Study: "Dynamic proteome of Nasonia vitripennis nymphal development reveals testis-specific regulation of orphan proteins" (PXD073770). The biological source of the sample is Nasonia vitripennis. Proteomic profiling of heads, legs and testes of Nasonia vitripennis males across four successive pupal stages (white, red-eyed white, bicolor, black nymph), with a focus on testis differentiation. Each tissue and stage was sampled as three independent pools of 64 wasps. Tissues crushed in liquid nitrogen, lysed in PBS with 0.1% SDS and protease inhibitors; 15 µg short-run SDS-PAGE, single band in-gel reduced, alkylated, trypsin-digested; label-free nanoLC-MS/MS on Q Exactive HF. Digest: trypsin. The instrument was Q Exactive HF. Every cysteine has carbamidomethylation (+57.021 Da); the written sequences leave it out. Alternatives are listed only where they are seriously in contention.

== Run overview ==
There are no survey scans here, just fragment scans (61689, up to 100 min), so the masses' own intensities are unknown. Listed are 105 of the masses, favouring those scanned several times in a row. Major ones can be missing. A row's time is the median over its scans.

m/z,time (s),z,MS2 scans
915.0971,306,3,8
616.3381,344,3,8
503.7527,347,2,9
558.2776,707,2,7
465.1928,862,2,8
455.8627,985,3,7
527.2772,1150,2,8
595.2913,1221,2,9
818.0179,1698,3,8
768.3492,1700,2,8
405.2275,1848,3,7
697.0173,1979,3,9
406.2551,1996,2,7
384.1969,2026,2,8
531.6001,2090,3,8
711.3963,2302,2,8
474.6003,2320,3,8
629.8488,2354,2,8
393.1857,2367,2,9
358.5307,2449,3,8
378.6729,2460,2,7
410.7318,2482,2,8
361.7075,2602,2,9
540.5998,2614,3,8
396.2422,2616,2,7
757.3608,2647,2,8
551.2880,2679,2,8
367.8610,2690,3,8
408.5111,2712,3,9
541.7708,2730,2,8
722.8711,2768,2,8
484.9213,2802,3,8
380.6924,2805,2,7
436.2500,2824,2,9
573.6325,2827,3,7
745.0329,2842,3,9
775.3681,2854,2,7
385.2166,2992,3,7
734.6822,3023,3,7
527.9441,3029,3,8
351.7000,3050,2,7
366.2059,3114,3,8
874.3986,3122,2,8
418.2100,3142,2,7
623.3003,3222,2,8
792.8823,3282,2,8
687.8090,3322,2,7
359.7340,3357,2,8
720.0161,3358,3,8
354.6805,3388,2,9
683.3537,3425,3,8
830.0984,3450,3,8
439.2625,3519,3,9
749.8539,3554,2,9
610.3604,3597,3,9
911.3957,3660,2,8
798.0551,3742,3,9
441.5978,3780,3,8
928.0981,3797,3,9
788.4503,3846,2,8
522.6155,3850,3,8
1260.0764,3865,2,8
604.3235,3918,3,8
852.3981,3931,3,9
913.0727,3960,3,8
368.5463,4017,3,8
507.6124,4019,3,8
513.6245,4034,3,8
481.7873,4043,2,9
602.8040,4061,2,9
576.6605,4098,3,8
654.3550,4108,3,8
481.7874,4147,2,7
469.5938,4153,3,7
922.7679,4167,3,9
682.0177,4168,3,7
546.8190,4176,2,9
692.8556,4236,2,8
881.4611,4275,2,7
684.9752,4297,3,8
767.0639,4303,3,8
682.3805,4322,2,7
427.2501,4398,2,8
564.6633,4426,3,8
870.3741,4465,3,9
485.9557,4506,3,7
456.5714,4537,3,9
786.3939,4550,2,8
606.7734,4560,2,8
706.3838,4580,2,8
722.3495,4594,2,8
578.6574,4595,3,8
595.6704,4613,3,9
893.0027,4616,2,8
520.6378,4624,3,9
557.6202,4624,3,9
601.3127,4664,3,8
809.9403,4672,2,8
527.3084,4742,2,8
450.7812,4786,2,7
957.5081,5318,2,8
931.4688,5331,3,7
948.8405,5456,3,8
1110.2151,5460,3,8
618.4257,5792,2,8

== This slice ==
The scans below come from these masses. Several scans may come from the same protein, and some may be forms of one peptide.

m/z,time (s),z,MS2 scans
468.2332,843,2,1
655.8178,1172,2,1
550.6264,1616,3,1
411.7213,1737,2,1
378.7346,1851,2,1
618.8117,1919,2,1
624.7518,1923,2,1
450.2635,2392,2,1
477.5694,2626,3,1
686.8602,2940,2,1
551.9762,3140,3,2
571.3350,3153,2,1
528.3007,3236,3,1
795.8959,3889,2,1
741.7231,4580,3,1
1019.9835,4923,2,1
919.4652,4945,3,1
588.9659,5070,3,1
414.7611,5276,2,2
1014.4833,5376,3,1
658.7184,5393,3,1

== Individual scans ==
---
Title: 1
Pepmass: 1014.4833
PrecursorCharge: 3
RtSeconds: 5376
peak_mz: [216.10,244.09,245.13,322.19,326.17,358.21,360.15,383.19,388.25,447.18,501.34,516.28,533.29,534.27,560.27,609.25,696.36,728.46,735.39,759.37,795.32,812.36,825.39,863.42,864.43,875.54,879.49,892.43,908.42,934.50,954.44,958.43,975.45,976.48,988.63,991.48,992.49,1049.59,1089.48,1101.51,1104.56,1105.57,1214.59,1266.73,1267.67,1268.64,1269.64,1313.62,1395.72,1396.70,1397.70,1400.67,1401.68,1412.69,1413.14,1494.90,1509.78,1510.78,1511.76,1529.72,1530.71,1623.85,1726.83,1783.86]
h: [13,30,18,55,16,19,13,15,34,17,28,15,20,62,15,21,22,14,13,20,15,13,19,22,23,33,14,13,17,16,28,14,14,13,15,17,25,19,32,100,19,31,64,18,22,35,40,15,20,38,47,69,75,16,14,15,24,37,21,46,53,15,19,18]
Matches:
- SPFDIAGASENPDQN[+0.9840]TEDYLFQVILQK as its M+1 isotope (0.70)
- SPFDIAGASENPDQ[+0.9840]NTEDYLFQVILQK as its M+1 isotope (0.20)
Fragment annotation for the leading candidate:
- 388.25: y3 +LQK
- 501.34: y4 +I
- 728.46: y6 +QV
- 875.54: y7 +F
- 988.63: y8 +L
- 1266.73: y10 +DY
- 976.48: y16++
- 447.18: b4
- 560.27: b5 +I
- 759.37: b8 +AGA
- 975.45: b10 +SE
- 1089.48: b11 +N

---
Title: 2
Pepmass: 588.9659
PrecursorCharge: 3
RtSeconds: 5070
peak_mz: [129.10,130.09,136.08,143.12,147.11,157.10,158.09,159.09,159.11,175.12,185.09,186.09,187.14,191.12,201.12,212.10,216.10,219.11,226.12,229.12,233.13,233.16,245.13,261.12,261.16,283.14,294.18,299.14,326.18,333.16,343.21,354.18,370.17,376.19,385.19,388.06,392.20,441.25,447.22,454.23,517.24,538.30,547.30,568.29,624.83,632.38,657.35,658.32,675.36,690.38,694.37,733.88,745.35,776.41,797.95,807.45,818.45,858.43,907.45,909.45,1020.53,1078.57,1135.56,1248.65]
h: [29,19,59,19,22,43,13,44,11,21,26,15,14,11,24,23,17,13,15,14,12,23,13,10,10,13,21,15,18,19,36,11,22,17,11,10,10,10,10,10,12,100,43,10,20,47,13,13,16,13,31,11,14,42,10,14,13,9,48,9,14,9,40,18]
Matches:
- SPNAFLDIMTHPFFK (0.99)
Fragment annotation:
- 147.11: y1 +K
- 294.18: y2 +F
- 441.25: y3 +F
- 538.30: y4 +P
- 675.36: y5 +H
- 776.41: y6 +T
- 907.45: y7 +M
- 454.23: y7++
- 1020.53: y8 +I
- 1135.56: y9 +D
- 568.29: y9++
- 1248.65: y10 +L
- 624.83: y10++
- 733.88: y12++ +AF
- 185.09: b2 +SP
- 299.14: b3 +N
- 370.17: b4 +A
- 517.24: b5 +F
- 745.35: b7 +LD
- 858.43: b8 +I
- 129.10: y1-H2O
- 130.09: y1-NH3
- 157.10: a2
- 158.09: int. NA-CO
- 186.09: int. NA
- 191.12: int. AF-CO
- 201.12: int. LD-CO
- 212.10: int. PN
- 219.11: int. AF
- 229.12: int. LD
- 233.16: int. FL-CO
- 245.13: int. PF
- 261.16: int. FL
- 283.14: int. PNA
- 333.16: int. NAF
- 376.19: int. FLD
- 392.20: int. PFF
- 658.32: int. PNAFLD

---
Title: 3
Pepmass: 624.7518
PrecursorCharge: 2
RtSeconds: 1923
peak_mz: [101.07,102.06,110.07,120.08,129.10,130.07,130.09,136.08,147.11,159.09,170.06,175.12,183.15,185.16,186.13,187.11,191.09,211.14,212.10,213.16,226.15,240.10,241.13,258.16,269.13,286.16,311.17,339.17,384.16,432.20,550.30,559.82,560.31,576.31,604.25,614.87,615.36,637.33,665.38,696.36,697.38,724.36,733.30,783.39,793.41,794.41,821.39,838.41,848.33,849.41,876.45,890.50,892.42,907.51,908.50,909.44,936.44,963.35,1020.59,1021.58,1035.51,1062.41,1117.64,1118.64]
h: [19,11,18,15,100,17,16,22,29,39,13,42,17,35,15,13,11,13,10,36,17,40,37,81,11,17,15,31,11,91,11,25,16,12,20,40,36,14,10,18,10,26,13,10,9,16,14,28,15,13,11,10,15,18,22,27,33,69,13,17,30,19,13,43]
Matches:
- WVDDEGDPCR (0.99)
Fragment annotation:
- 175.12: y1 +R
- 432.20: y3 +PC
- 604.25: y5 +GD
- 733.30: y6 +E
- 848.33: y7 +D
- 963.35: y8 +D
- 1062.41: y9 +V
- 286.16: b2 +WV
- 258.16: a2
- 102.06: immonium E
- 159.09: immonium W

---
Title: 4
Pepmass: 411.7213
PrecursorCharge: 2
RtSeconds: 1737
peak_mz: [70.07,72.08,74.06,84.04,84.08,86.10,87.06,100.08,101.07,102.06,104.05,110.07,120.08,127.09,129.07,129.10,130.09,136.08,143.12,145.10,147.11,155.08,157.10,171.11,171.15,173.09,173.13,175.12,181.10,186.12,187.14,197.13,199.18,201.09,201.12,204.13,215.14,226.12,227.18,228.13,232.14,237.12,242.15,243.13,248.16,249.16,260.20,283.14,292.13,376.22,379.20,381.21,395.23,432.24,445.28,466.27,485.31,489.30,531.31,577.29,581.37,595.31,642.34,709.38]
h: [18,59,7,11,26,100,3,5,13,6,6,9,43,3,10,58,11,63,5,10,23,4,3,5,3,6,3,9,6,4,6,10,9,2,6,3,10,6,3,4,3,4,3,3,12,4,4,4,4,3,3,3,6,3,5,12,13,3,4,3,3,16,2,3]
Matches:
- AGVEAFTK (0.99)
Fragment annotation:
- 147.11: y1 +K
- 248.16: y2 +T
- 395.23: y3 +F
- 466.27: y4 +A
- 595.31: y5 +E
- 129.07: b2 +AG
- 228.13: b3 +V
- 129.10: y1-H2O
- 130.09: y1-NH3
- 577.29: y5-H2O
- 101.07: a2
- 72.08: immonium V
- 74.06: immonium T
- 84.04: immonium E-H2O
- 84.08: immonium K-NH3
- 102.06: immonium E
- 120.08: immonium F

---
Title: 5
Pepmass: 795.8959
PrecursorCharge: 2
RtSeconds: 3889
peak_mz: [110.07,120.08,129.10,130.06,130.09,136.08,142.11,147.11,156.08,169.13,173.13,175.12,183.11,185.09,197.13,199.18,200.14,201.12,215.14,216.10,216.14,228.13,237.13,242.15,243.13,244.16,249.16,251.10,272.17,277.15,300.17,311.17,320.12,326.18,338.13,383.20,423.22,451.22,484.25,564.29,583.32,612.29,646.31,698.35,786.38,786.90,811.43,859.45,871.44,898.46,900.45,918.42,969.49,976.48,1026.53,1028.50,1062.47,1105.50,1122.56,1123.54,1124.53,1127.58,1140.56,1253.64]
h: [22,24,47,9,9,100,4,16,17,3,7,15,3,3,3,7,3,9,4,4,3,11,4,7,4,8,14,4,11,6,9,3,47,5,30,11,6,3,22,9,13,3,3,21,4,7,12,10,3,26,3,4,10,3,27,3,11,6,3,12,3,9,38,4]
Matches:
- SSYINGASIDVTGGLH (0.90)
Fragment annotation:
- 156.08: y1 +H
- 326.18: y3 +GL
- 383.20: y4 +G
- 484.25: y5 +T
- 583.32: y6 +V
- 698.35: y7 +D
- 811.43: y8 +I
- 898.46: y9 +S
- 969.49: y10 +A
- 1026.53: y11 +G
- 1140.56: y12 +N
- 1253.64: y13 +I
- 338.13: b3 +SSY
- 451.22: b4 +I
- 1122.56: y12-H2O
- 1123.54: y12-NH3
- 320.12: b3-H2O
- 423.22: a4
- 173.13: int. SI-CO
- 183.11: int. SI-H2O
- 200.14: int. IN-CO
- 201.12: int. SI
- 216.10: int. GAS
- 228.13: int. IN
- 251.10: int. SY
- 110.07: immonium H
- 136.08: immonium Y

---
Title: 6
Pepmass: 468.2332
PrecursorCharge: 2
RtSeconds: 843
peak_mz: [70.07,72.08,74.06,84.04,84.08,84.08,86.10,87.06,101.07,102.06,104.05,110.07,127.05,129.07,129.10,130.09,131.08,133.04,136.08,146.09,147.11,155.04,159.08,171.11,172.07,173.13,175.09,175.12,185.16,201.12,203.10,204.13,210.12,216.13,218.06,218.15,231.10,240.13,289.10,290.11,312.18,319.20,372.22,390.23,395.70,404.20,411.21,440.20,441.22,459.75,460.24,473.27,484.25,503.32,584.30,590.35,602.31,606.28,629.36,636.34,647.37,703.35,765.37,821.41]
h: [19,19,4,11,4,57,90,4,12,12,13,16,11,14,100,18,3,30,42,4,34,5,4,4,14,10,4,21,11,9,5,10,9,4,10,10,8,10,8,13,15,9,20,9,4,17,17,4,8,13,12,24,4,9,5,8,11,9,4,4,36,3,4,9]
Matches:
- AGCGSLATAK (0.99)
Fragment annotation:
- 147.11: y1 +K
- 218.15: y2 +A
- 319.20: y3 +T
- 390.23: y4 +A
- 503.32: y5 +L
- 590.35: y6 +S
- 647.37: y7 +G
- 404.20: y8++ +C
- 129.07: b2 +AG
- 289.10: b3 +C
- 129.10: y1-H2O
- 130.09: y1-NH3
- 201.12: y2-NH3
- 372.22: y4-H2O
- 629.36: y7-H2O
- 395.70: y8-NH3++
- 101.07: a2
- 74.06: immonium T
- 84.08: immonium K-NH3
- 86.10: immonium L/I
- 133.04: immonium C(cam)

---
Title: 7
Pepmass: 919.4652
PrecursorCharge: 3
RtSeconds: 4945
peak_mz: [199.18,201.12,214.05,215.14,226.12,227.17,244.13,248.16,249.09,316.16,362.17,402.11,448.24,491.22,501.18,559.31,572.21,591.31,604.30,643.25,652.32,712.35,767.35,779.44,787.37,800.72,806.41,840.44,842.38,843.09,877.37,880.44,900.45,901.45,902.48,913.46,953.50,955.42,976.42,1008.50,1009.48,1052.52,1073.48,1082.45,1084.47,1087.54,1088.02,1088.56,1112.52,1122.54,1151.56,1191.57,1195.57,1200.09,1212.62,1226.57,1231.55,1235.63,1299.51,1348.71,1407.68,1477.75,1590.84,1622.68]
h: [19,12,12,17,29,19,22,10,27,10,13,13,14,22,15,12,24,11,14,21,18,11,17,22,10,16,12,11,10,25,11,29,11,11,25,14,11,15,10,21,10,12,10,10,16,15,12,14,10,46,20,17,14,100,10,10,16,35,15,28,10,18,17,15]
Matches:
- IDKPGAASEDELRNFFNLFGQTTGK as its M+1 isotope (0.70)
Fragment annotation:
- 591.31: y6
- 1008.50: y17++
- 1087.54: y19++ +AS
- 1151.56: y21++ +GA
- 1200.09: y22++ +P
- 843.09: y23+++ +K
- 1226.57: b12
- 1191.57: y22-NH3++
- 201.12: a2
- 913.46: precursor-NH3+++

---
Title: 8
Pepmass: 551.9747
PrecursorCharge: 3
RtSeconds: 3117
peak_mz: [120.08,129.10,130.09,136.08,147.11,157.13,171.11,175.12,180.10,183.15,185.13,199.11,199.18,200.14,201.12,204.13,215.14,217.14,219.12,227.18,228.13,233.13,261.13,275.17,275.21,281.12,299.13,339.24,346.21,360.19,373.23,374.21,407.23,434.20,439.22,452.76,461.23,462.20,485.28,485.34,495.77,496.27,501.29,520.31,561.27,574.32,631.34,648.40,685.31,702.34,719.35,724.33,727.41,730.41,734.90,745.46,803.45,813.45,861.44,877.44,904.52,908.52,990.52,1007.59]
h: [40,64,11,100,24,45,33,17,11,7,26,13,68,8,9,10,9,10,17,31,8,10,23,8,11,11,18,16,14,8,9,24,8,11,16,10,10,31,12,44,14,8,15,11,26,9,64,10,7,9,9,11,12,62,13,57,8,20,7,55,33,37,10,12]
Matches:
- IAPSNYVYPYPLKK as its M+1 isotope (0.99)
Fragment annotation:
- 147.11: y1 +K
- 275.21: y2 +K
- 485.34: y4 +PL
- 648.40: y5 +Y
- 745.46: y6 +P
- 373.23: y6++
- 908.52: y7 +Y
- 1007.59: y8 +V
- 734.90: y12++
- 185.13: b2 +IA
- 129.10: y1-H2O
- 130.09: y1-NH3
- 157.13: a2
- 281.12: int. PSN-H2O
- 299.13: int. PSN
- 339.24: int. PLK
- 374.21: int. YPL
- 462.20: int. PSNY
- 561.27: int. PSNYV
- 724.33: int. PSNYVY
- 136.08: immonium Y

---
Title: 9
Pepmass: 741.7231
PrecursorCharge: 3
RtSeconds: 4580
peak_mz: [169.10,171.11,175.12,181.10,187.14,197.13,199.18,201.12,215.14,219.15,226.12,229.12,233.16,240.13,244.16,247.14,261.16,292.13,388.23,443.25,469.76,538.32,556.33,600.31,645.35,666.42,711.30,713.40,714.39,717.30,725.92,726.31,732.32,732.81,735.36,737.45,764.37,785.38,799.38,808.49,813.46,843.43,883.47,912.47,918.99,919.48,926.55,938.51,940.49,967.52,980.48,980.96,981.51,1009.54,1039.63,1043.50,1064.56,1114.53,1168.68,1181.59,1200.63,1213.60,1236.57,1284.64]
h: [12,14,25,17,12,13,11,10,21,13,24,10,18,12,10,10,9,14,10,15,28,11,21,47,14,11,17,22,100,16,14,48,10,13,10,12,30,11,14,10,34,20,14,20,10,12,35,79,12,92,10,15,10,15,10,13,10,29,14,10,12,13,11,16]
Matches:
- AEGIYHQLMAVAPQLPDNVR as its M+1 isotope (0.99)
Fragment annotation:
- 175.12: y1 +R
- 388.23: y3 +NV
- 600.31: y5 +PD
- 713.40: y6 +L
- 938.51: y8 +PQ
- 469.76: y8++
- 1009.54: y9 +A
- 799.38: b7
- 1043.50: b9 +LM
- 1114.53: b10 +A
- 1213.60: b11 +V
- 1284.64: b12 +A

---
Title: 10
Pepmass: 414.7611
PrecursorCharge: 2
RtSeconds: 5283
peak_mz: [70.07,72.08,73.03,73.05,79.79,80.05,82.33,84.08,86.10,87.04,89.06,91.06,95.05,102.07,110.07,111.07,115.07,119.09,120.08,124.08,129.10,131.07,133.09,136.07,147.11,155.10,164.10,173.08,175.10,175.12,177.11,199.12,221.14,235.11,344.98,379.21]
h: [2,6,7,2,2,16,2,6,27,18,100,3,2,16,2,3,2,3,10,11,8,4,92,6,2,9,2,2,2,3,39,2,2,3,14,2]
Matches: not identified

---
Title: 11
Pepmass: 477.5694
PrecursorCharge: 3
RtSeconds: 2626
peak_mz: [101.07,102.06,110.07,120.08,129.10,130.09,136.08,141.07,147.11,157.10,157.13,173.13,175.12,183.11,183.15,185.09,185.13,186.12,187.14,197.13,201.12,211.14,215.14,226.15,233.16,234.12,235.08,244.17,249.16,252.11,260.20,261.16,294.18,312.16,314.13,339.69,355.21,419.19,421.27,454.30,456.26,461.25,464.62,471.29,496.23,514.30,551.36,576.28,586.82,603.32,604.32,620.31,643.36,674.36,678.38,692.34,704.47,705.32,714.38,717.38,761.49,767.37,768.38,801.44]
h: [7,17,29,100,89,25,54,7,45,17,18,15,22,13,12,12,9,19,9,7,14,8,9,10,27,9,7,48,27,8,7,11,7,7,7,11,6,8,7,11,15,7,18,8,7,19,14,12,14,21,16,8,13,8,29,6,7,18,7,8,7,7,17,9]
Matches:
- SPESIENAFTHAK (0.99)
Fragment annotation:
- 147.11: y1 +K
- 355.21: y3 +HA
- 456.26: y4 +T
- 603.32: y5 +F
- 674.36: y6 +A
- 185.09: b2 +SP
- 314.13: b3 +E
- 129.10: y1-H2O
- 130.09: y1-NH3
- 201.12: y2-NH3
- 157.10: a2
- 102.06: immonium E
- 110.07: immonium H
- 120.08: immonium F

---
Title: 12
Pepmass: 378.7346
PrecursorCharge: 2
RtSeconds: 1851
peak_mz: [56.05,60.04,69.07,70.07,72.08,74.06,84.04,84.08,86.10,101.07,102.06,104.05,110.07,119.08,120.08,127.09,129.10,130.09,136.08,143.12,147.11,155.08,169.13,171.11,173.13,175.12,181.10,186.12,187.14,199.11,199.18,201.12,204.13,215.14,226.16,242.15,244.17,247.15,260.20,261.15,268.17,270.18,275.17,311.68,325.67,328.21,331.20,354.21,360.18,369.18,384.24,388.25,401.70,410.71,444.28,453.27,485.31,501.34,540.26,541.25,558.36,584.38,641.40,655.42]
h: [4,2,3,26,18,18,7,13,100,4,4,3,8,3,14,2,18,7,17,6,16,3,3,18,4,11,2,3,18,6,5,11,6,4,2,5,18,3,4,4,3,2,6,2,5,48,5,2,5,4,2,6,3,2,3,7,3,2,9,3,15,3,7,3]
Matches:
- TPGLLAGK (0.99)
Fragment annotation:
- 147.11: y1 +K
- 204.13: y2 +G
- 275.17: y3 +A
- 388.25: y4 +L
- 501.34: y5 +L
- 558.36: y6 +G
- 655.42: y7 +P
- 328.21: y7++
- 199.11: b2 +TP
- 129.10: y1-H2O
- 130.09: y1-NH3
- 186.12: y2-H2O
- 181.10: b2-H2O
- 74.06: a1
- 171.11: a2
- 127.09: int. PG-CO
- 155.08: int. PG
- 242.15: int. LAG
- 268.17: int. PGL
- 70.07: immonium P
- 84.08: immonium K-NH3
- 86.10: immonium L/I
Probably co-isolated: IGVLQPK, charge 2, m/z 377.74; its peaks: y2 244.17, b3 270.18, y4 485.31, y5 584.38, y6 641.40

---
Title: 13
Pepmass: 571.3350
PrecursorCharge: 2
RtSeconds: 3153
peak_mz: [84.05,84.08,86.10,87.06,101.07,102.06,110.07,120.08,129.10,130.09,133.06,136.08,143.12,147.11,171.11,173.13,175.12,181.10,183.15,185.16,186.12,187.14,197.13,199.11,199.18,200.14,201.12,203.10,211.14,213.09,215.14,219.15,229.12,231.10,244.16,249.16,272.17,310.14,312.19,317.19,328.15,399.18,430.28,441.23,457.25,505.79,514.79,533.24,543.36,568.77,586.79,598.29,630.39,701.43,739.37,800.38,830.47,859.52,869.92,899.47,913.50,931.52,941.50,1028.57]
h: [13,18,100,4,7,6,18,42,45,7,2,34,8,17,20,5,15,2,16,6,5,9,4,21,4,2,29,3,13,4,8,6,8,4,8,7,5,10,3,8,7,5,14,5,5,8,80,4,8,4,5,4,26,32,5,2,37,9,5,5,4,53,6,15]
Matches:
- IPTEASLIAAR (0.99)
Fragment annotation:
- 175.12: y1 +R
- 317.19: y3 +AA
- 430.28: y4 +I
- 543.36: y5 +L
- 630.39: y6 +S
- 701.43: y7 +A
- 830.47: y8 +E
- 931.52: y9 +T
- 1028.57: y10 +P
- 514.79: y10++
- 211.14: b2 +IP
- 312.19: b3 +T
- 441.23: b4 +E
- 913.50: y9-H2O
- 505.79: y10-H2O++
- 183.15: a2
- 171.11: int. PT-CO
- 173.13: int. SL-CO
- 181.10: int. PT-H2O
- 199.11: int. PT
- 201.12: int. SL
- 203.10: int. TE-CO
- 213.09: int. TE-H2O
- 231.10: int. TE
- 310.14: int. PTE-H2O
- 328.15: int. PTE
- 399.18: int. PTEA
- 84.05: immonium E-H2O
- 86.10: immonium L/I
- 102.06: immonium E

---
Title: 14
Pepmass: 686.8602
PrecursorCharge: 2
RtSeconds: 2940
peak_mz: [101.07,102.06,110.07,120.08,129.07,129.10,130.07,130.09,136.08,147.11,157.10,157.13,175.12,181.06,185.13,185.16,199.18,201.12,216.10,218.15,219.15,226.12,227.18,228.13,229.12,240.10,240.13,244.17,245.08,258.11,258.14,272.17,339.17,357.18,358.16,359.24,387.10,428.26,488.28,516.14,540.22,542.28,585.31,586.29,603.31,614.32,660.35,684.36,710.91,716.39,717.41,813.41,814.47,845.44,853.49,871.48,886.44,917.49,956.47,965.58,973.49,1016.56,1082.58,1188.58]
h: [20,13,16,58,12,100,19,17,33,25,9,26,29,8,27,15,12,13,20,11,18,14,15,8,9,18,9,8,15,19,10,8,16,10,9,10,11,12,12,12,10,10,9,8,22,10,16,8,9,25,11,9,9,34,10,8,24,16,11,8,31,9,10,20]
Matches:
- IASQQELDEALR (0.99)
Fragment annotation:
- 175.12: y1 +R
- 359.24: y3 +AL
- 488.28: y4 +E
- 603.31: y5 +D
- 716.39: y6 +L
- 845.44: y7 +E
- 973.49: y8 +Q
- 1188.58: y10 +SQ
- 185.13: b2 +IA
- 956.47: y8-NH3
- 157.13: a2
- 244.17: a3
- 358.16: int. ELD
- 101.07: immonium Q
- 102.06: immonium E

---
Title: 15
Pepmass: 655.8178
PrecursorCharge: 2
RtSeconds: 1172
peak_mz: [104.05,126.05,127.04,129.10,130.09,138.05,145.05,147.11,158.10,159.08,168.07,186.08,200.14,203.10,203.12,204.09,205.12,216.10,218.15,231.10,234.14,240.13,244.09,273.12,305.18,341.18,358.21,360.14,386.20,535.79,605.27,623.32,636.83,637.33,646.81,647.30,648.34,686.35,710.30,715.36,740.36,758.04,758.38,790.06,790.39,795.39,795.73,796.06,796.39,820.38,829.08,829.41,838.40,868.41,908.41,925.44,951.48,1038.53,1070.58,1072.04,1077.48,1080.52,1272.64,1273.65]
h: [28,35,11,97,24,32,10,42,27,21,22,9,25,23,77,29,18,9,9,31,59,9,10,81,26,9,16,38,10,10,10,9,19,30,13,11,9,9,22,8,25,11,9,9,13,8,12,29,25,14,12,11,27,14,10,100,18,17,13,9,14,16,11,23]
Matches:
- TGNIGQSNYAASK (0.99)
Fragment annotation:
- 147.11: y1 +K
- 234.14: y2 +S
- 305.18: y3 +A
- 740.36: y7
- 868.41: y8 +Q
- 925.44: y9 +G
- 1038.53: y10 +I
- 159.08: b2 +TG
- 273.12: b3 +N
- 386.20: b4 +I
- 129.10: y1-H2O
- 130.09: y1-NH3
- 358.21: y4-H2O
- 908.41: y9-NH3
- 646.81: precursor-H2O++
- 647.30: precursor-NH3++

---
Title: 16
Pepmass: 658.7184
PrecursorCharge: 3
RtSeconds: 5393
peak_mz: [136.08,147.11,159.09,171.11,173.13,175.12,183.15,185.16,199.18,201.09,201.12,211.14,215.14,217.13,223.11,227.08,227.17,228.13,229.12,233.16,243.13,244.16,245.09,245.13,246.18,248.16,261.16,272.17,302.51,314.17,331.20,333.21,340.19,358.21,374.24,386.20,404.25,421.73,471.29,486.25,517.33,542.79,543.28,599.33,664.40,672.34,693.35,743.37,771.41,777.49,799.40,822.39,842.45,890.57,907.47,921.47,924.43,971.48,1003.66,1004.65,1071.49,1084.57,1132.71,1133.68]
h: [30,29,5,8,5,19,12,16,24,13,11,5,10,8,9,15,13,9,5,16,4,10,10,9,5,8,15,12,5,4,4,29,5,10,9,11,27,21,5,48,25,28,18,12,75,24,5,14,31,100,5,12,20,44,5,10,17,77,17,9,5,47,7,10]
Matches:
- M[+15.9949]GKPIEVAELILFLASVK (0.99)
Fragment annotation:
- 147.11: y1 +K
- 246.18: y2 +V
- 333.21: y3 +S
- 404.25: y4 +A
- 517.33: y5 +L
- 664.40: y6 +F
- 777.49: y7 +L
- 890.57: y8 +I
- 1003.66: y9 +L
- 1132.71: y10 +E
- 672.34: b6
- 771.41: b7 +V
- 386.20: b7++
- 842.45: b8 +A
- 421.73: b8++
- 971.48: b9 +E
- 486.25: b9++
- 1084.57: b10 +L
- 542.79: b10++
- 599.33: b11++ +I
- 171.11: int. VA
- 183.15: int. PI-CO
- 199.18: int. LI-CO
- 201.09: int. AE
- 201.12: int. EV-CO
- 211.14: int. PI
- 215.14: int. IE-CO
- 227.17: int. LI
- 229.12: int. EV
- 233.16: int. LF-CO
- 243.13: int. IE
- 261.16: int. LF
- 314.17: int. AEL
- 340.19: int. PIE
- 374.24: int. ILF

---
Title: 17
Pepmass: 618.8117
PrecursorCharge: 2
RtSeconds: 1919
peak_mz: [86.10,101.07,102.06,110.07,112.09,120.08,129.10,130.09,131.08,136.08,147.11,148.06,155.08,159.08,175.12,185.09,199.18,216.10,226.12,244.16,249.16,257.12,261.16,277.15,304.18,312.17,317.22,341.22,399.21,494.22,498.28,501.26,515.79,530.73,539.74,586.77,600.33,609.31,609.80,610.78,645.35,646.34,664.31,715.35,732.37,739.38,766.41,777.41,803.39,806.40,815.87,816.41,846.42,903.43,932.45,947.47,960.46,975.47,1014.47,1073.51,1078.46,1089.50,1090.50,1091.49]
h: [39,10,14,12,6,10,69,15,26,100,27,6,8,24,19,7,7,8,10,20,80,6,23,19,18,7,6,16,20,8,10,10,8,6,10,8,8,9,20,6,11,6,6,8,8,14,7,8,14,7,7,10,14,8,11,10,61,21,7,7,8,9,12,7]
Matches:
- YLGSTDVEQPK (0.98)
Fragment annotation:
- 147.11: y1 +K
- 244.16: y2 +P
- 501.26: y4 +EQ
- 600.33: y5 +V
- 715.35: y6 +D
- 816.41: y7 +T
- 903.43: y8 +S
- 960.46: y9 +G
- 277.15: b2 +YL
- 1090.50: b10
- 129.10: y1-H2O
- 130.09: y1-NH3
- 249.16: a2
- 609.80: precursor-H2O++
- 226.12: int. QP
- 86.10: immonium L/I
- 101.07: immonium Q
- 102.06: immonium E
- 136.08: immonium Y
Probably co-isolated: RFPPFSNENK, charge 2, m/z 618.31; its peaks: y2 261.16, b2 304.18, b4 498.28, b5 645.35, b6 732.37, b7 846.42, y8 932.45, b8 975.47

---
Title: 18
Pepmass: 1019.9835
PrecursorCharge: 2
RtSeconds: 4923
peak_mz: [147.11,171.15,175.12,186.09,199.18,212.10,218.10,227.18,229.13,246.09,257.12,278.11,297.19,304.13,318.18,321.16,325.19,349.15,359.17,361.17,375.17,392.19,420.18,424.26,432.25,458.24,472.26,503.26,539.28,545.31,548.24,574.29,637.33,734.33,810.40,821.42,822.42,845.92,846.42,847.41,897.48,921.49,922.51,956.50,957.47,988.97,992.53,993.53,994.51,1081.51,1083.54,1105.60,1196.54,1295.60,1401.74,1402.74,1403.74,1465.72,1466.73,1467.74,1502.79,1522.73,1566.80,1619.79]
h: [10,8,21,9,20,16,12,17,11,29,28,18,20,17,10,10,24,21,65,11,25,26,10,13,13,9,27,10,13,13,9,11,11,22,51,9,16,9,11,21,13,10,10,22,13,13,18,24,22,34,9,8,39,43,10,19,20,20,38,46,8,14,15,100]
Matches:
- YGGAAPGGIVDSFLCAGEAAR (0.99)
Fragment annotation:
- 175.12: y1 +R
- 503.26: y5
- 574.29: y6 +A
- 734.33: y7 +C
- 847.41: y8 +L
- 1081.51: y10 +SF
- 1196.54: y11 +D
- 1295.60: y12 +V
- 1522.73: y15 +GGI
- 1619.79: y16 +P
- 810.40: y16++
- 845.92: y17++ +A
- 278.11: b3 +YGG
- 349.15: b4 +A
- 420.18: b5 +A
- 229.13: y2-NH3
- 321.16: a4
- 392.19: a5
- 186.09: int. GGA
- 212.10: int. PGG
- 257.12: int. GGAA
- 325.19: int. PGGI
- 424.26: int. PGGIV
- 846.42: y17++ isotope
Probably co-isolated: NMIIVPEM[+15.9949]VGSIVGVYNGK, charge 2, m/z 1018.53; its peaks: y1 147.11, b2 246.09, y3 318.18, b3 359.17, b4 472.26, y6 637.33, y10 993.53

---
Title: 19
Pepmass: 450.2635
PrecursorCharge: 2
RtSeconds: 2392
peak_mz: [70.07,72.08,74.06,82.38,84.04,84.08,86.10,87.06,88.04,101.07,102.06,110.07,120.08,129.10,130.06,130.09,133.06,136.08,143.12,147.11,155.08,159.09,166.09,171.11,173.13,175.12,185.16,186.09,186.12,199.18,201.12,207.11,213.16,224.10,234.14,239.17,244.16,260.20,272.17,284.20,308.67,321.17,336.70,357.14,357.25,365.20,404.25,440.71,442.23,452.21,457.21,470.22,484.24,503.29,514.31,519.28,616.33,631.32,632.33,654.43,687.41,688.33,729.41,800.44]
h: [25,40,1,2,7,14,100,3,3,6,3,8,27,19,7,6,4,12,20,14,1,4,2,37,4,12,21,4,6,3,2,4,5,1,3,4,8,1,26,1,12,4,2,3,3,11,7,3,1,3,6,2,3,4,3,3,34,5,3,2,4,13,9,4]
Matches:
- VALPDGSIK (0.99)
Fragment annotation:
- 147.11: y1 +K
- 260.20: y2 +I
- 404.25: y4 +GS
- 519.28: y5 +D
- 616.33: y6 +P
- 308.67: y6++
- 729.41: y7 +L
- 800.44: y8 +A
- 171.11: b2 +VA
- 284.20: b3 +L
- 129.10: y1-H2O
- 130.09: y1-NH3
- 143.12: a2
- 173.13: int. SI-CO
- 201.12: int. SI
- 357.14: int. PDGS
- 470.22: int. PDGSI
- 70.07: immonium P
- 72.08: immonium V
- 84.08: immonium K-NH3
- 86.10: immonium L/I
- 88.04: immonium D

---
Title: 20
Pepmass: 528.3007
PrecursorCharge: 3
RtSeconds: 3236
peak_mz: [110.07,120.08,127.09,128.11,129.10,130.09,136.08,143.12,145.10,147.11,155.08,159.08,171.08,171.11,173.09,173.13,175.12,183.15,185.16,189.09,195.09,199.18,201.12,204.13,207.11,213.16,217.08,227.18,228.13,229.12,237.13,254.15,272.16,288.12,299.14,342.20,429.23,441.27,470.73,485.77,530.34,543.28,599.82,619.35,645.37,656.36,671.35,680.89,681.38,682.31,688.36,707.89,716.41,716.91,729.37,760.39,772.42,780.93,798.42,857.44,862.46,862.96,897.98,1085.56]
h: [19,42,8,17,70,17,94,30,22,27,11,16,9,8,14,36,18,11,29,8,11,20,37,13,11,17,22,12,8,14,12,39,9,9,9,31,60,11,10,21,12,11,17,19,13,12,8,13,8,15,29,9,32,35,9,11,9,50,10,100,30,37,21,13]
Matches:
- ATVILDIPDDKVQR (0.99)
Fragment annotation:
- 175.12: y1 +R
- 530.34: y4 +KVQ
- 645.37: y5 +D
- 760.39: y6 +D
- 857.44: y7 +P
- 429.23: y7++
- 485.77: y8++ +I
- 1085.56: y9 +D
- 543.28: y9++
- 599.82: y10++ +L
- 656.36: y11++ +I
- 173.09: b2 +AT
- 272.16: b3 +V
- 155.08: b2-H2O
- 254.15: b3-H2O
- 145.10: a2
- 342.20: int. ILD
- 441.27: int. VILD

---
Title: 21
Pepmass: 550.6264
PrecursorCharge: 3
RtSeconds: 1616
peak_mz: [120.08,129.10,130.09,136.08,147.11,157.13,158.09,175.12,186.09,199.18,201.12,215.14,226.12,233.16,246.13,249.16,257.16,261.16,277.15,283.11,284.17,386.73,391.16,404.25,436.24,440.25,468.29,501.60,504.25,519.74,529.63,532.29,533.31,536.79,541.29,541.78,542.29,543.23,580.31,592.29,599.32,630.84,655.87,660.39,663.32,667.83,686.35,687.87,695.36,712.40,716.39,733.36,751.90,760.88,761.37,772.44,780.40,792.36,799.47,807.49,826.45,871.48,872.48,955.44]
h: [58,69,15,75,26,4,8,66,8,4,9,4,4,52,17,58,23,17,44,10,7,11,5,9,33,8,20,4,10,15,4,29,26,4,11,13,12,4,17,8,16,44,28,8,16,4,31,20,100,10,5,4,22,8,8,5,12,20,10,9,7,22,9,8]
Matches:
- FLETSGKDLEAQRR (0.99)
Fragment annotation:
- 175.12: y1 +R
- 772.44: y6
- 386.73: y6++
- 536.79: y9++ +GKD
- 580.31: y10++ +S
- 630.84: y11++ +T
- 695.36: y12++ +E
- 751.90: y13++ +L
- 501.60: y13+++
- 261.16: b2 +FL
- 158.09: y1-NH3
- 686.35: y12-H2O++
- 233.16: a2
- 120.08: immonium F

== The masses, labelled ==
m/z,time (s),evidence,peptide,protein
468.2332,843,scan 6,AGCGSLATAK,beta-mannosidase (A0A7M7QD52)
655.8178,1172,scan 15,TGNIGQSNYAASK,(3R)-3-hydroxyacyl-CoA dehydrogenase (A0A7M7QZZ2)
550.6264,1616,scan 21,FLETSGKDLEAQRR,PID domain-containing protein (A0A7M7GBF6)
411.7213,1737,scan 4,AGVEAFTK,(3R)-3-hydroxyacyl-CoA dehydrogenase (A0A7M7QZZ2)
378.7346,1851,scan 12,TPGLLAGK,(3R)-3-hydroxyacyl-CoA dehydrogenase (A0A7M7QZZ2)
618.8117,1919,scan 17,YLGSTDVEQPK,PID domain-containing protein (A0A7M7GBF6)
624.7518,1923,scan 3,WVDDEGDPCR,protein kinase C (A0A7M7QAV5)
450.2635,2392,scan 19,VALPDGSIK,beta-mannosidase (A0A7M7QD52)
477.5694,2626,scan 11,SPESIENAFTHAK,(3R)-3-hydroxyacyl-CoA dehydrogenase (A0A7M7QZZ2)
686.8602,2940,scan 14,IASQQELDEALR,protein kinase C (A0A7M7QAV5)
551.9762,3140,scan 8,IAPSNYVYPYPLKK as its M+1 isotope,beta-mannosidase (A0A7M7QD52)
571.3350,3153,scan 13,IPTEASLIAAR,Peptidoglycan-recognition protein (A0A7M7Q2G1)
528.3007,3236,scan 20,ATVILDIPDDKVQR,beta-mannosidase (A0A7M7QD52)
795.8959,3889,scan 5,SSYINGASIDVTGGLH,(3R)-3-hydroxyacyl-CoA dehydrogenase (A0A7M7QZZ2)
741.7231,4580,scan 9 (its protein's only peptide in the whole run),AEGIYHQLMAVAPQLPDNVR as its M+1 isotope,TBC1 domain family member 15 (A0A7M7G1S3) (rests on one peptide)
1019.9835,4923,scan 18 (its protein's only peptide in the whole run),YGGAAPGGIVDSFLCAGEAAR,Phenoloxidase-activating factor 2 (A0A7M6UVZ4) (rests on one peptide)
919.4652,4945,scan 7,IDKPGAASEDELRNFFNLFGQTTGK as its M+1 isotope (uncertain),"small monomeric GTPase (K7IWW9), if the peptide is right"
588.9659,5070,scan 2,SPNAFLDIMTHPFFK,protein kinase C (A0A7M7QAV5)
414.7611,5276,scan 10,not assigned,-
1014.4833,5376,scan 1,SPFDIAGASENPDQN[+0.9840]TEDYLFQVILQK as its M+1 isotope (uncertain),protein kinase C (A0A7M7QAV5)
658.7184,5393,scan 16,M[+15.9949]GKPIEVAELILFLASVK,(3R)-3-hydroxyacyl-CoA dehydrogenase (A0A7M7QZZ2)

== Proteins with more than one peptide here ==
- Scans 1, 2, 3 and 14: 4 peptides of protein kinase C (A0A7M7QAV5). These scans cover residues 106-127, 513-539 and 572-586 of its 659 residues.
- Scans 4, 5, 11, 12, 15 and 16: 6 peptides of (3R)-3-hydroxyacyl-CoA dehydrogenase (A0A7M7QZZ2). These scans cover residues 2-9, 66-78, 151-171 and 217-250 of its 250 residues.
- Scans 6, 8, 19 and 20: 4 peptides of beta-mannosidase (A0A7M7QD52). These scans cover residues 279-292, 764-773 and 790-812 of its 915 residues.
- Scans 17 and 21: 2 peptides of PID domain-containing protein (A0A7M7GBF6). These scans cover residues 48-58 and 173-186 of its 469 residues.